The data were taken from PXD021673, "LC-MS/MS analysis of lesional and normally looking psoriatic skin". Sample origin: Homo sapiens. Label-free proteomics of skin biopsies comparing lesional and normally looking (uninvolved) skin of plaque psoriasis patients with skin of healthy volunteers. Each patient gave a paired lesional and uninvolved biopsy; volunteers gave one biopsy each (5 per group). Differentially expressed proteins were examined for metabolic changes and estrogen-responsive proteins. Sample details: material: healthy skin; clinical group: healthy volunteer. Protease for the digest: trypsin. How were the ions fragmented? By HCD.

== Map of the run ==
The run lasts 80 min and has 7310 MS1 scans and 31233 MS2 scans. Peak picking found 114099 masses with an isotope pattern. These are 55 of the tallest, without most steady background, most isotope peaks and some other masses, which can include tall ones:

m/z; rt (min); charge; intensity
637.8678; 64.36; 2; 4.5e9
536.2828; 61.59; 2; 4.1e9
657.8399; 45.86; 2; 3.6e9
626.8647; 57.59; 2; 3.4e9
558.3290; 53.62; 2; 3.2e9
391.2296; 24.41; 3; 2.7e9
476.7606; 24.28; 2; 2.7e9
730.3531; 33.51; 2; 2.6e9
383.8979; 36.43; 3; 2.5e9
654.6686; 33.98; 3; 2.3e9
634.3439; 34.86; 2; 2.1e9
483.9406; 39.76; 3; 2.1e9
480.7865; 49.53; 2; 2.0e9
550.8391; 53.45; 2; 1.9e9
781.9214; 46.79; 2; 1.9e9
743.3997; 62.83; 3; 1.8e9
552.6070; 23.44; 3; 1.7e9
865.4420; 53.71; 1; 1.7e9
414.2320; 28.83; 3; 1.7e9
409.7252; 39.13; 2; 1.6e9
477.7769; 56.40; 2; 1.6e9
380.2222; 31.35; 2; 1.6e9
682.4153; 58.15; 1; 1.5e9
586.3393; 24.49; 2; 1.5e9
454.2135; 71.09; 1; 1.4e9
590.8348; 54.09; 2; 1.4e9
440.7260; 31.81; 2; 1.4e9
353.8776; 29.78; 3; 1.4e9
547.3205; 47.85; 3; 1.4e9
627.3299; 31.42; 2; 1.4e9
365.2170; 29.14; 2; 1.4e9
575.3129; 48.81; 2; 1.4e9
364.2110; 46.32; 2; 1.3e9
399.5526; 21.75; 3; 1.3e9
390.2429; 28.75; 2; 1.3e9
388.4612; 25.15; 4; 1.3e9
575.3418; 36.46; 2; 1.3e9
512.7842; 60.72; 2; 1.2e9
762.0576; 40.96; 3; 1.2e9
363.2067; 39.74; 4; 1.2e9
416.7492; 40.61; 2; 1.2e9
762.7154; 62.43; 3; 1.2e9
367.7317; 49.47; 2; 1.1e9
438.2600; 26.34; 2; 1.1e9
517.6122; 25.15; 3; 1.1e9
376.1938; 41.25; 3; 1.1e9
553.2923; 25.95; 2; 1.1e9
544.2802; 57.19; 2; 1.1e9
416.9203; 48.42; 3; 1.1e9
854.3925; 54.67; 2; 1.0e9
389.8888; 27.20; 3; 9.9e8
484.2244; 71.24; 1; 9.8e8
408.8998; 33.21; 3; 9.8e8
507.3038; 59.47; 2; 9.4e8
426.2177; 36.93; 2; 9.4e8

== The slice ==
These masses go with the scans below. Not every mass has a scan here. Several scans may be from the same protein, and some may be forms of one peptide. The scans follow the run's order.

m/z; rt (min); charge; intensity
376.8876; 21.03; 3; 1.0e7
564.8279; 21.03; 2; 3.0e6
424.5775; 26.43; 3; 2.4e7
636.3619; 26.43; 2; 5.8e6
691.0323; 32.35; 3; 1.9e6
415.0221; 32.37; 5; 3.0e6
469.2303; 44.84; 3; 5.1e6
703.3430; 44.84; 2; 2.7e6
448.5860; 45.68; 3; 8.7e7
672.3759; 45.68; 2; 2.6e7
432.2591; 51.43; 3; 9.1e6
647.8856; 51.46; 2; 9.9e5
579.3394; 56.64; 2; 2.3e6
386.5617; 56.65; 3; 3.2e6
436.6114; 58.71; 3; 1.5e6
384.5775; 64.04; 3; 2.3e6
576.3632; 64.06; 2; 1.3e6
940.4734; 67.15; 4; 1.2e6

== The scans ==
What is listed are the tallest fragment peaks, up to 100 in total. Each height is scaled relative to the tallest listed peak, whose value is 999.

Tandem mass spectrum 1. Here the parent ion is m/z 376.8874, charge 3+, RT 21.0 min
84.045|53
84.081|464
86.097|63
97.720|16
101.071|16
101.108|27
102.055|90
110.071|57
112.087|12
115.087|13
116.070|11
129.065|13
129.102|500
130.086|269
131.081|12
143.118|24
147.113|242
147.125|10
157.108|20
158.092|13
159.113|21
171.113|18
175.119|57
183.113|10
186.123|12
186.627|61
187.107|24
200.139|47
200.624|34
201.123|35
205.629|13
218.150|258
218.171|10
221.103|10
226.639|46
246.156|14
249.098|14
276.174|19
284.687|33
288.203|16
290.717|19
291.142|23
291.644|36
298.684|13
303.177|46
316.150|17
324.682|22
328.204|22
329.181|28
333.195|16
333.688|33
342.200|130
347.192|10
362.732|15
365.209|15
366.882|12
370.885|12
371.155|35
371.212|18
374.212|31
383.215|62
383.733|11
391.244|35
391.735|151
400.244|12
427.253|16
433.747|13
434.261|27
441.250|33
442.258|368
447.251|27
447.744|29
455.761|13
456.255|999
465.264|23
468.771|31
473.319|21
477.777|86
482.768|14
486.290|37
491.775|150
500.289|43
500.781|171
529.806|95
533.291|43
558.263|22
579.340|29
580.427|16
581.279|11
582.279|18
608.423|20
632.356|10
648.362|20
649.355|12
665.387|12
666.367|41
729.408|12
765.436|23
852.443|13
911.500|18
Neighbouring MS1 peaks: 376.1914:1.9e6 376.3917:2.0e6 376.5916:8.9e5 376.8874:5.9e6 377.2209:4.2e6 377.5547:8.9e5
Plausible peptides: {"RRSPVSVEAK": "very high, 99%"}
Protein: Tenascin-X (TNXB, P22105)
Ions assigned: b8^2 456.255; y1-H2O 129.102; imm K-NH3 84.081; y1-NH3 130.086; y2 218.150; y1 147.113; b7^2 391.735; b9^2 491.775; b6^2 342.200; imm E 102.055; y9-H2O^2 477.777; b3-NH3 383.215; imm E-H2O 84.045; y2-H2O 200.139; y5 533.291; b6-NH3 666.367; y2-NH3 201.123; b3^2 200.624; b6-NH3^2 333.688; b8-NH3^2 447.744; b5-NH3 579.340; y3-H2O 329.181; b8-H2O^2 447.251; imm K 101.108; internal VS 187.107; b7-NH3 765.436; internal VS-CO 159.113; b2^2 157.108; b8 911.500; precursor-NH3^3 371.212; internal SVE 316.150; b6-H2O^2 333.195; y7^2 365.209; b9-H2O^2 482.768; b5^2 298.684; b3 400.244; b6-H2O 665.387; y7 729.408; precursor-H2O^3 370.885; imm R-NH3 112.087; y6 632.356; y3 347.192

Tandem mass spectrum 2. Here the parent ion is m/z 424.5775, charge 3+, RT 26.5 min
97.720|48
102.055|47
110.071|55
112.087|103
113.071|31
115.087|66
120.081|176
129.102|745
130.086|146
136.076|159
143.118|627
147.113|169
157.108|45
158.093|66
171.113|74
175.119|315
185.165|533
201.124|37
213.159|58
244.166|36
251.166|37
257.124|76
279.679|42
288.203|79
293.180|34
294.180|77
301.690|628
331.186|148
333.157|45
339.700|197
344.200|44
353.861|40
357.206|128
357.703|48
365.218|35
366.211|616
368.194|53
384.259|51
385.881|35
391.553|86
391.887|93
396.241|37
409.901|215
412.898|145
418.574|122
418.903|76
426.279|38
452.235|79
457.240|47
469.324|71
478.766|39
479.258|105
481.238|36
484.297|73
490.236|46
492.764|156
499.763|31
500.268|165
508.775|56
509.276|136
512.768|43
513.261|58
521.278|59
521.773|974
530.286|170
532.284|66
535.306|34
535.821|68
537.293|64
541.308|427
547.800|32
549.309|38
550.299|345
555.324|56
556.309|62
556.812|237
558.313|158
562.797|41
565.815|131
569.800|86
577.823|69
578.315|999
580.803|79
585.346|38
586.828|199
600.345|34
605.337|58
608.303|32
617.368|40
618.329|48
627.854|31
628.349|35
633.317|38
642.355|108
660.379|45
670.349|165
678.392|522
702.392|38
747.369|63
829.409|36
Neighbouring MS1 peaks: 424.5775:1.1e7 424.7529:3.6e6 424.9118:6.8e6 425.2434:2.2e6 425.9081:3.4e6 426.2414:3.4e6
Plausible peptides: {"VLGRDETGRLR": "very high, 99%"}
Protein: Tenascin-X (TNXB, P22105)
Ions assigned: y10-NH3^2 578.315; y9-NH3^2 521.773; y5^2 301.690; y6^2 366.211; a2 185.165; b5 541.308; y1 175.119; y10^2 586.828; y9^2 530.286; b6 670.349; b9^2 492.764; y6-H2O^2 357.206; precursor-H2O^3 418.574; a6 642.355; imm R-NH3 112.087; y10^3 iso1 391.887; y10^3 391.553; y2 288.203; precursor-NH3^3 418.903; y4-NH3 484.297; y10-H2O^2 577.823; y1-NH3 158.093; y9-H2O^2 521.278; b2 213.159; imm E 102.055; y1-H2O 157.108; y9^3 353.861; b10^2 549.309; b4 426.279; y5-NH3 585.346; y4^2 251.166; y7-NH3 829.409; y5-NH3^2 293.180
Another precursor seems to contribute: GIKANAFK (2+, m/z 424.75): y1 147.113; b2 171.113; y2 294.180; y3 365.218; y4 479.258; y5 550.299; b6 555.324; y6 678.392; b7 702.392

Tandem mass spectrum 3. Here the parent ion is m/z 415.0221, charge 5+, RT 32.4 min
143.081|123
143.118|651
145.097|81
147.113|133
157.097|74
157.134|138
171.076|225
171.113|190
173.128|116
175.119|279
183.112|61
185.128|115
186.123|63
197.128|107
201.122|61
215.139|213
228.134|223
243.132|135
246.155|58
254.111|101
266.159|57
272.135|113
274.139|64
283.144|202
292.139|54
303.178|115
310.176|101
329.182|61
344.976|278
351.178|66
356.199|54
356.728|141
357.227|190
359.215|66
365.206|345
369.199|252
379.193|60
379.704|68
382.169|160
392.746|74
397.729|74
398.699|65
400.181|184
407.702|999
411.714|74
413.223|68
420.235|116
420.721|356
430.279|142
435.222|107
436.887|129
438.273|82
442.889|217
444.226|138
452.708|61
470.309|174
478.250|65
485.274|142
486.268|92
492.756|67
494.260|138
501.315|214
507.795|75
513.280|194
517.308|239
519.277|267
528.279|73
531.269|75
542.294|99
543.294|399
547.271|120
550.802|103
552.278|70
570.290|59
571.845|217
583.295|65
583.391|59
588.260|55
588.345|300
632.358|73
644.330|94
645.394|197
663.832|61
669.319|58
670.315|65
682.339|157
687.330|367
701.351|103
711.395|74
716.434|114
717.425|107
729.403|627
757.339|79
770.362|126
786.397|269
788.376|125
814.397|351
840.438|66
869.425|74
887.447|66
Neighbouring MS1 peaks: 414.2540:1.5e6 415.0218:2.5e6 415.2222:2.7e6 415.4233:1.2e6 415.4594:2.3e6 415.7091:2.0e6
Plausible peptides: {"VGGKESEVTVGGLEPGHKYK": "very high, 99%"}
Protein: Tenascin-X (TNXB, P22105)
Ions assigned: y6 729.403; y10^2 543.294; b7 687.330; y7-H2O^2 420.721; y6^2 365.206; b8 786.397; internal GGL 228.134; b9^2 444.226; y1 147.113; internal PGHK 420.235; b9-H2O^2 435.222; y2 310.176; y8^2 486.268; y3 438.273; b2 157.097; b9-H2O 869.425; y5 632.358; b9 887.447; y7-H2O 840.438; internal PGHKY 583.295; a3 186.123; b7-H2O 669.319; internal PGH 292.139

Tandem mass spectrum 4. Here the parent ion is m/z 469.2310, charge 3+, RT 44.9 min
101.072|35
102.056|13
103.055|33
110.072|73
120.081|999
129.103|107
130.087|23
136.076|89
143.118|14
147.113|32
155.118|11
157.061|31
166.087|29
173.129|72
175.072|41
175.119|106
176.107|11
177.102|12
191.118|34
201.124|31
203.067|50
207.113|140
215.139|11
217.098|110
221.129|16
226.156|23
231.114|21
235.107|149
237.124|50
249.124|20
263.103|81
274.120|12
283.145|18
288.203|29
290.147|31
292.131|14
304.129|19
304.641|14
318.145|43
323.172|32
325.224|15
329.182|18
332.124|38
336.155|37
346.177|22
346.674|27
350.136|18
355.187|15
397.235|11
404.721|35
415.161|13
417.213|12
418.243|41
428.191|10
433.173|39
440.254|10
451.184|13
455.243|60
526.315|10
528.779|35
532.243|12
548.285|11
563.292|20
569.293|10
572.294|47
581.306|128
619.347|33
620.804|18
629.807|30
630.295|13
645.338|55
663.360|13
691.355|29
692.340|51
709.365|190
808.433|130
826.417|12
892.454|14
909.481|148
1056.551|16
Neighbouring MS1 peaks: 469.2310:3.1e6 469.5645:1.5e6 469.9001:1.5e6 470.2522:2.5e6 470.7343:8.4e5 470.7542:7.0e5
Plausible peptides: {"FDSFTVQYKDR": "very high, 99%"}
Protein: Tenascin-X (TNXB, P22105)
Ions assigned: imm F 120.081; y5 709.365; a2 235.107; y7 909.481; y6 808.433; y4 581.306; y1 175.119; imm Y 136.076; b2 263.103; internal TV-CO 173.129; y7^2 455.243; y5-NH3 692.340; internal DS 203.067; y9^2 572.294; internal SFT-H2O 318.145; y3 418.243; internal DS-CO 175.072; b3-H2O 332.124; internal SFT 336.155; y8^2 528.779; imm Q 101.072; y6^2 404.721; internal TV 201.124; y2 290.147; y10^2 629.807; y5-H2O 691.355; y5-NH3^2 346.674; y5-H2O^2 346.177; internal FT-H2O 231.114; internal FT 249.124; y4-H2O 563.292; b3 350.136; internal TVQ 329.182; y10-H2O^2 620.804; internal FT-CO 221.129; y8 1056.551; y5^2 355.187; internal QY 292.131; y7-NH3 892.454; internal DSFT 451.184

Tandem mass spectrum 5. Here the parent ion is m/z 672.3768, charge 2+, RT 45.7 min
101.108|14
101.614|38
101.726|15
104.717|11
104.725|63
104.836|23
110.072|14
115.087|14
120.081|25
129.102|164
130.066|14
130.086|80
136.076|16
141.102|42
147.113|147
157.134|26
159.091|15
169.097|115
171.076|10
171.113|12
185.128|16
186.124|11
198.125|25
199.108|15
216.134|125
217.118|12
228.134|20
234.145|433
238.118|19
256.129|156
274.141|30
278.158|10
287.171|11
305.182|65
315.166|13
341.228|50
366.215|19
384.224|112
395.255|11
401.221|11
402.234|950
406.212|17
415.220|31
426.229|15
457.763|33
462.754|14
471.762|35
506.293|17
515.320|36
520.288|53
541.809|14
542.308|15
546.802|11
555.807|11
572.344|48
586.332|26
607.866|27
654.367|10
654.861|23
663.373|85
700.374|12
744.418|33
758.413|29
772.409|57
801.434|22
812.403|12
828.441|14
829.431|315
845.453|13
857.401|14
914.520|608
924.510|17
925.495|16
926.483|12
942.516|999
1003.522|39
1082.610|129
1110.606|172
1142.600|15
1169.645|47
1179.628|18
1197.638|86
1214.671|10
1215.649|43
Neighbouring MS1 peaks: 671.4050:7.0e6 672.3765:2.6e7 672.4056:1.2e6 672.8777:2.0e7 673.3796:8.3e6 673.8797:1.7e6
Plausible peptides: {"ALRGTSWGLPASK": "very high, 99%"}
Protein: Tenascin-X (TNXB, P22105)
Ions assigned: b9 942.516; y4 402.234; a9 914.520; y2 234.145; b8 829.431; b11 1110.606; y1-H2O 129.102; internal PAS 256.129; y1 147.113; a11 1082.610; y2-H2O 216.134; internal PA 169.097; y4-H2O 384.224; b12 1197.638; precursor-H2O^2 663.373; y1-NH3 130.086; y3 305.182; b7 772.409; b10^2 520.288; b3 341.228; y6 572.344; a12 1169.645; internal PA-CO 141.102; y10 1003.522; y5 515.320; b9^2 471.762; a7 744.418; b8^2 415.220; y7 758.413; b6 586.332; a2 157.134; a8 801.434; internal PAS-H2O 238.118; b12-H2O 1179.628; b8-H2O^2 406.212; b9-H2O 924.510; b2 185.128; b9-NH3 925.495; imm W 159.091; y11-NH3 1142.600; imm K 101.108; b9-H2O^2 462.754; y8 845.453; y2-NH3 217.118; b8-NH3 812.403; internal GL 171.113; b11-H2O^2 546.802; y3-H2O 287.171; b11^2 555.807; y6-NH3^2 278.158

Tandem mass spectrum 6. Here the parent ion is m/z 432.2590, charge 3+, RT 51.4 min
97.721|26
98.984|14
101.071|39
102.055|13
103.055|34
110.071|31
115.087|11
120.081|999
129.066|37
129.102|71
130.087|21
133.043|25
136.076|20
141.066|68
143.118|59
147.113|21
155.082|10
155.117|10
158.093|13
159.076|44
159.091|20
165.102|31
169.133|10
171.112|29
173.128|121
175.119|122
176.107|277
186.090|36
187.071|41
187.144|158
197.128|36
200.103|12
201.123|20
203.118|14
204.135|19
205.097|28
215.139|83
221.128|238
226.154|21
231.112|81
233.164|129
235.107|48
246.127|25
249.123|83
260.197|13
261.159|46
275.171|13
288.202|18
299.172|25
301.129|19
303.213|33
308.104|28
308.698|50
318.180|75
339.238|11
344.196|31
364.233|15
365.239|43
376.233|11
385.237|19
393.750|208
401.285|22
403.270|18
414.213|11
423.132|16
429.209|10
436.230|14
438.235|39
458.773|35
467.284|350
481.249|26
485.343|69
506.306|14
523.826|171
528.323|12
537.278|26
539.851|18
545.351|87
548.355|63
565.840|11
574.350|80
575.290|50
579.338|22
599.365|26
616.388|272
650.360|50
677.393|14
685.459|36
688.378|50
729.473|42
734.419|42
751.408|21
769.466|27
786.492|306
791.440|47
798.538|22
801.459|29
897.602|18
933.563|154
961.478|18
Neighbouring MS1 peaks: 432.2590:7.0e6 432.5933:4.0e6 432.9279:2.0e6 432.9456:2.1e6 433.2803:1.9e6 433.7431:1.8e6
Plausible peptides: {"FTLFGIANKKR": "very high, 99%"}
Protein: Tenascin-X (TNXB, P22105)
Ions assigned: imm F 120.081; y8^2 467.284; y7 786.492; y5 616.388; a2 221.128; y7^2 393.750; y9^2 523.826; internal TL-CO 187.144; y8 933.563; internal LF-CO 233.164; y1 175.119; y4 545.351; internal TL 215.139; b2 249.123; b2-H2O 231.112; y10^2 574.350; internal LFG 318.180; internal GI-CO 143.118; y5^2 308.698; internal LF 261.159; y6^2 365.239; y6 729.473; internal TL-H2O 197.128; y8-NH3^2 458.773; y2 303.213; b3-H2O 344.196; internal GI 171.112; internal FG 205.097; y7-NH3 769.466; y5-NH3 599.365; internal IAN 299.172; y7-NH3^2 385.237; y1-NH3 158.093; y4-NH3 528.323; y10-NH3^2 565.840

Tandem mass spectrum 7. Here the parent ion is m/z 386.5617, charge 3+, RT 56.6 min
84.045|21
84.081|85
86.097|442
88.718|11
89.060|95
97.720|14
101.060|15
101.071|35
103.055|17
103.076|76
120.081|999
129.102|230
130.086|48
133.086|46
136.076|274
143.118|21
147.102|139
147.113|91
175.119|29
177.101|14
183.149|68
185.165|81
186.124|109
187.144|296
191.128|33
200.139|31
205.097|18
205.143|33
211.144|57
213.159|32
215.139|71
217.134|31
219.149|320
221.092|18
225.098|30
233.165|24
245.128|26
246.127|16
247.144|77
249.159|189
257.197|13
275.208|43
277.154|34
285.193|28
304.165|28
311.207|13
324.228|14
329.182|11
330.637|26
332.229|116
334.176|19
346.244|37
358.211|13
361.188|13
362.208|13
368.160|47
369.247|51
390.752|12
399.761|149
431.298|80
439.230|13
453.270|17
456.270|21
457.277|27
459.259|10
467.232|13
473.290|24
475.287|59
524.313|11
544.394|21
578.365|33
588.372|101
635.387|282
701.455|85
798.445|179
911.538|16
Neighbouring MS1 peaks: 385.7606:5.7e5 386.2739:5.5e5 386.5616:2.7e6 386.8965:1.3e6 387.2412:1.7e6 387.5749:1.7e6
Plausible peptides: {"FVLYGFVGKK": "very high, 99%"}
Protein: Tenascin-X (TNXB, P22105)
Ions assigned: imm F 120.081; imm L/I 86.097; a2 219.149; y6 635.387; imm Y 136.076; y1-H2O 129.102; internal LY-CO 249.159; y7 798.445; y3 332.229; internal GK 186.124; y1 147.113; imm K-NH3 84.081; internal VL-CO 185.165; y4 431.298; b2 247.144; y1-NH3 130.086; internal YGF 368.160; y2 275.208; internal LY 277.154; y5 578.365; internal VL 213.159; internal GFV 304.165; internal VGK 285.193; y8^2 456.270; internal LYG 334.176; internal YG 221.092; internal GF 205.097; y8 911.538; internal GF-CO 177.101; internal YGFV 467.232; y2-H2O 257.197; internal GFVG 361.188
Another precursor seems to contribute: TLFPLIEAKK (3+, m/z 387.24): b2 215.139; y3 346.244; b3 362.208; b4 459.259; y4 475.287; y5 588.372; y6 701.455

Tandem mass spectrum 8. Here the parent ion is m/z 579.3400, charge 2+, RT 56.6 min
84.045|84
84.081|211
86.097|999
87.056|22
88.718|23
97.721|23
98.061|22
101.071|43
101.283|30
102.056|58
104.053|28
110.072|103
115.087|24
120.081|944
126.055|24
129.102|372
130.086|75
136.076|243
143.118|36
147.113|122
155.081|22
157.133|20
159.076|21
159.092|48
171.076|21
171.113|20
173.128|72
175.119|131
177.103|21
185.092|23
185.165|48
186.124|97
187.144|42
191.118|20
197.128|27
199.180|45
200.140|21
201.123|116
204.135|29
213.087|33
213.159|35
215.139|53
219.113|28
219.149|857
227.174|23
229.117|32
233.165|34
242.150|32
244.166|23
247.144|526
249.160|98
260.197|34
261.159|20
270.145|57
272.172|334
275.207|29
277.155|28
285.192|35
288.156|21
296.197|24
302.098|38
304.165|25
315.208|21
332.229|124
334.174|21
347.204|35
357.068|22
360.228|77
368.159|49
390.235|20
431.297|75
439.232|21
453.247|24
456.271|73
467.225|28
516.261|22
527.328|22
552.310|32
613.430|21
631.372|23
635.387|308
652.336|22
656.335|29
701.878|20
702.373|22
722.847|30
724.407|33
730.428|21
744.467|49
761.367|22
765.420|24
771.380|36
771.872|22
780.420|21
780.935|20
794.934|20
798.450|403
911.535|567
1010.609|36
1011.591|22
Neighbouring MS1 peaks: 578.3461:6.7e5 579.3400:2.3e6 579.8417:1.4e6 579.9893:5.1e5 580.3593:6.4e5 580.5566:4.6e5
The same neutral mass as scan 7, in a different charge state and at about the same time. The peaks in common include that scan's y1, y2, y3, y4, y6, y7, y8 and y8^2.
Plausible peptides: {"FVLYGFVGKK": "very high, 99%"}
Protein: Tenascin-X (TNXB, P22105)
Ions assigned: imm L/I 86.097; imm F 120.081; a2 219.149; y8 911.535; b2 247.144; y7 798.450; y1-H2O 129.102; y6 635.387; imm Y 136.076; imm K-NH3 84.081; y3 332.229; y1 147.113; internal LY-CO 249.160; internal GK 186.124; b3 360.228; y4 431.297; y1-NH3 130.086; y8^2 456.271; internal YGF 368.159; internal VL-CO 185.165; y9 1010.609; internal VGK 285.192; internal VL 213.159; y2 275.207; internal LY 277.155; internal GFV 304.165; internal LYG 334.174

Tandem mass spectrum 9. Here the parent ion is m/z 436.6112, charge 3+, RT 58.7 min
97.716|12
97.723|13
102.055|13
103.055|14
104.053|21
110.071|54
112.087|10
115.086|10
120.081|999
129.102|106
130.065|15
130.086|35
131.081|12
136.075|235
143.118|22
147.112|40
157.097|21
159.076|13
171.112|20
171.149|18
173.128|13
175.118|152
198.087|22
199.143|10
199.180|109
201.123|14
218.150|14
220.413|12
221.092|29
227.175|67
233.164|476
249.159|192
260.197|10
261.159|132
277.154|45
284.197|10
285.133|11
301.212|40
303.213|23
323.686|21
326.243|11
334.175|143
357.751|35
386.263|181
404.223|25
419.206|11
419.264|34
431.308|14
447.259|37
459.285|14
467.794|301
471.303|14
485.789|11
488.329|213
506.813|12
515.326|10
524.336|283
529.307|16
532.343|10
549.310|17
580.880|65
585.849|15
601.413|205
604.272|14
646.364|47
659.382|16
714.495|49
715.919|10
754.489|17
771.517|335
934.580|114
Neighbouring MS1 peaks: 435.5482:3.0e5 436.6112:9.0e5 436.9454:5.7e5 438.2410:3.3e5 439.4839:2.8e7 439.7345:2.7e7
Plausible peptides: {"FLLYGLLGKKR": "very high, 99%"}
Protein: Tenascin-X (TNXB, P22105)
Ions assigned: imm F 120.081; a2 233.164; y7 771.517; y8^2 467.794; y9^2 524.336; imm Y 136.075; y4 488.329; y5 601.413; internal LY-CO 249.159; y7^2 386.263; y1 175.118; internal LYG 334.175; b2 261.159; y8 934.580; internal LL-CO 199.180; internal LL 227.175; y10^2 580.880; y6 714.495; internal LY 277.154; y5^2 301.212; internal LLYG 447.259; y6^2 357.751; internal YG 221.092; y2 303.213; internal GL-CO 143.118; internal GL 171.112; y7-NH3 754.489; y4-NH3 471.303; y3 431.308; y8-NH3^2 459.285; internal GLL 284.197; imm R-NH3 112.087

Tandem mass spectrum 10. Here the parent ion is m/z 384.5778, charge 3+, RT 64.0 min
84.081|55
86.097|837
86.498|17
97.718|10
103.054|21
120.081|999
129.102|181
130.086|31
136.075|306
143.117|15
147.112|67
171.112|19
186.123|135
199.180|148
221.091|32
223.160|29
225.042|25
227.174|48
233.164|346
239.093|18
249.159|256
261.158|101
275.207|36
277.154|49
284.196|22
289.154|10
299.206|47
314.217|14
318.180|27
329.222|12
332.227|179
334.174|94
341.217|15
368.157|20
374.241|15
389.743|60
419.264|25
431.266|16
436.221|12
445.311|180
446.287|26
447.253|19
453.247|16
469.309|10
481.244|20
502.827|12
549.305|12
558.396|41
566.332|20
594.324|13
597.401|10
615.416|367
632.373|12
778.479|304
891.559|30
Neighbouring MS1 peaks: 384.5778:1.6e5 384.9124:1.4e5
Relative to scan 9, the neutral mass is about 156.10 Da lighter. Shared peaks include scan 9's b2. Moved by the same mass, divided by the ion's charge: that scan's y2 to 147.112 (y1 here), y3 to 275.207 (y2 here), y4 to 332.227 (y3 here), y5 to 445.311 (y4 here), y5^2 to 223.160 (y4^2 here).
Plausible peptides: {"FLLYGLLGKK": "very high, 99%"}
Protein: Tenascin-X (TNXB, P22105)
Ions assigned: imm F 120.081; imm L/I 86.097; y6 615.416; a2 233.164; imm Y 136.075; y7 778.479; internal LY-CO 249.159; y1-H2O 129.102; y4 445.311; y3 332.227; internal LL-CO 199.180; internal GK 186.123; b2 261.158; internal LYG 334.174; y1 147.112; y7^2 389.743; imm K-NH3 84.081; internal LY 277.154; internal LL 227.174; internal LGK 299.206; y5 558.396; y2 275.207; internal YG 221.091; y1-NH3 130.086; y8 891.559; y4^2 223.160; y8^2 446.287; internal GLL 284.196; a5 566.332; internal GL 171.112; b3 374.241; internal GLLG 341.217; internal GL-CO 143.117; y3-H2O 314.217; b5 594.324; y9^2 502.827

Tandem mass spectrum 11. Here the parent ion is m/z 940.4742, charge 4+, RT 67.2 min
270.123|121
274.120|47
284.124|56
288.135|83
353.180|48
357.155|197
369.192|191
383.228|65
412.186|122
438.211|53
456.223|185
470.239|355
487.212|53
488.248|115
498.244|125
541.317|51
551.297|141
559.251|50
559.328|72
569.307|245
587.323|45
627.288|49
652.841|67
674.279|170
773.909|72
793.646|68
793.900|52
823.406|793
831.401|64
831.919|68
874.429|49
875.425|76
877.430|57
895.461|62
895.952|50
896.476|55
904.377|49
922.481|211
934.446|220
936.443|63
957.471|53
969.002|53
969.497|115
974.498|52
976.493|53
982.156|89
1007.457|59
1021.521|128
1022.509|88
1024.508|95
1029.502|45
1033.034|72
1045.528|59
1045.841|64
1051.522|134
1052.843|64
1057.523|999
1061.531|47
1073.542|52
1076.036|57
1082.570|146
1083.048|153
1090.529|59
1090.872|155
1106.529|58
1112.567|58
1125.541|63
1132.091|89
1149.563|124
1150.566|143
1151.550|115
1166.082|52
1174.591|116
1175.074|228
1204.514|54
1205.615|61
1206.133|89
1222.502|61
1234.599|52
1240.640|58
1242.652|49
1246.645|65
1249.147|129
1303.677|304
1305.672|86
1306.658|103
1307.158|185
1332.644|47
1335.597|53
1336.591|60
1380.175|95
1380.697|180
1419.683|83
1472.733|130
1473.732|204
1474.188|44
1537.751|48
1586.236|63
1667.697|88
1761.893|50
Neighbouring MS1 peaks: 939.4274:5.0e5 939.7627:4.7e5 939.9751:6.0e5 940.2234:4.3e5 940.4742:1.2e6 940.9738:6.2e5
Plausible peptides: {"LSWTVPEGQFDSFVVQFKDKDGPQVVPVEGHER at M+2": "very high, 99%"}
Protein: Tenascin-X (TNXB, P22105)
Ions assigned: y28^3 1057.523; y7 823.406; b4-H2O 470.239; y12 1303.677; b5-H2O 569.307; y8 922.481; b3-H2O 369.192; y23^2 iso1 1307.158; internal PEGQFD 674.279; y29^3 iso1 1090.872; y19^2 1082.570; y26^2 1472.733; y22^2 1249.147; y4 498.244; internal PEGQ 412.186; internal WT-H2O 270.123; y17^2 iso1 969.497; b4 488.248; y23^2 1306.658; y18-NH3^2 1024.508; y24^2 1380.175; y20^2 1132.091; y26^3 982.156; internal WT 288.135; y18^2 1033.034; y14^2 773.909; a5 559.328; y11 1246.645; y15^2 831.401; y16^2 895.461; y21^2 1205.615; y29^3 1090.529; y22-NH3^2 1240.640; internal PEG 284.124; y17^2 969.002; y19-H2O^2 1073.542; internal PEGQF 559.251; y5 627.288; internal SW 274.120; b5 587.323

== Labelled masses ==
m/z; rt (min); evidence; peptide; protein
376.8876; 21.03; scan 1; RRSPVSVEAK; TNXB
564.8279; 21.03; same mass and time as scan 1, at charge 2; RRSPVSVEAK; TNXB
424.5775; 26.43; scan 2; VLGRDETGRLR; TNXB
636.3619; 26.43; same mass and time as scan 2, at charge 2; VLGRDETGRLR; TNXB
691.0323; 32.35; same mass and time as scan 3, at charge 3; VGGKESEVTVGGLEPGHKYK; TNXB
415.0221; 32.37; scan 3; VGGKESEVTVGGLEPGHKYK; TNXB
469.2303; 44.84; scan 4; FDSFTVQYKDR; TNXB
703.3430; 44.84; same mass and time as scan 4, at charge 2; FDSFTVQYKDR; TNXB
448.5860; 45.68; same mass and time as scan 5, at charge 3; ALRGTSWGLPASK; TNXB
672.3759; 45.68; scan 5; ALRGTSWGLPASK; TNXB
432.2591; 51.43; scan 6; FTLFGIANKKR; TNXB
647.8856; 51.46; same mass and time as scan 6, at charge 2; FTLFGIANKKR; TNXB
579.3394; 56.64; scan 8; FVLYGFVGKK; TNXB
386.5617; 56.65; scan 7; FVLYGFVGKK; TNXB
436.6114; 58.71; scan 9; FLLYGLLGKKR; TNXB
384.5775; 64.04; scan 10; FLLYGLLGKK; TNXB
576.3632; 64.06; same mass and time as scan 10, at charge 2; FLLYGLLGKK; TNXB
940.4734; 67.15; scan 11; LSWTVPEGQFDSFVVQFKDKDGPQVVPVEGHER at M+2; TNXB

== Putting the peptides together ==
- Scans 1, 2, 3, 4, 5, 6, 7, 8, 9, 10 and 11: 10 peptides of Tenascin-X (TNXB, P22105). These scans cover residues 822-834, 968-978, 1128-1137, 1225-1235, 1399-1409, 1418-1437, 1653-1662, 1692-1724 and 1739-1749 of its 4244 residues.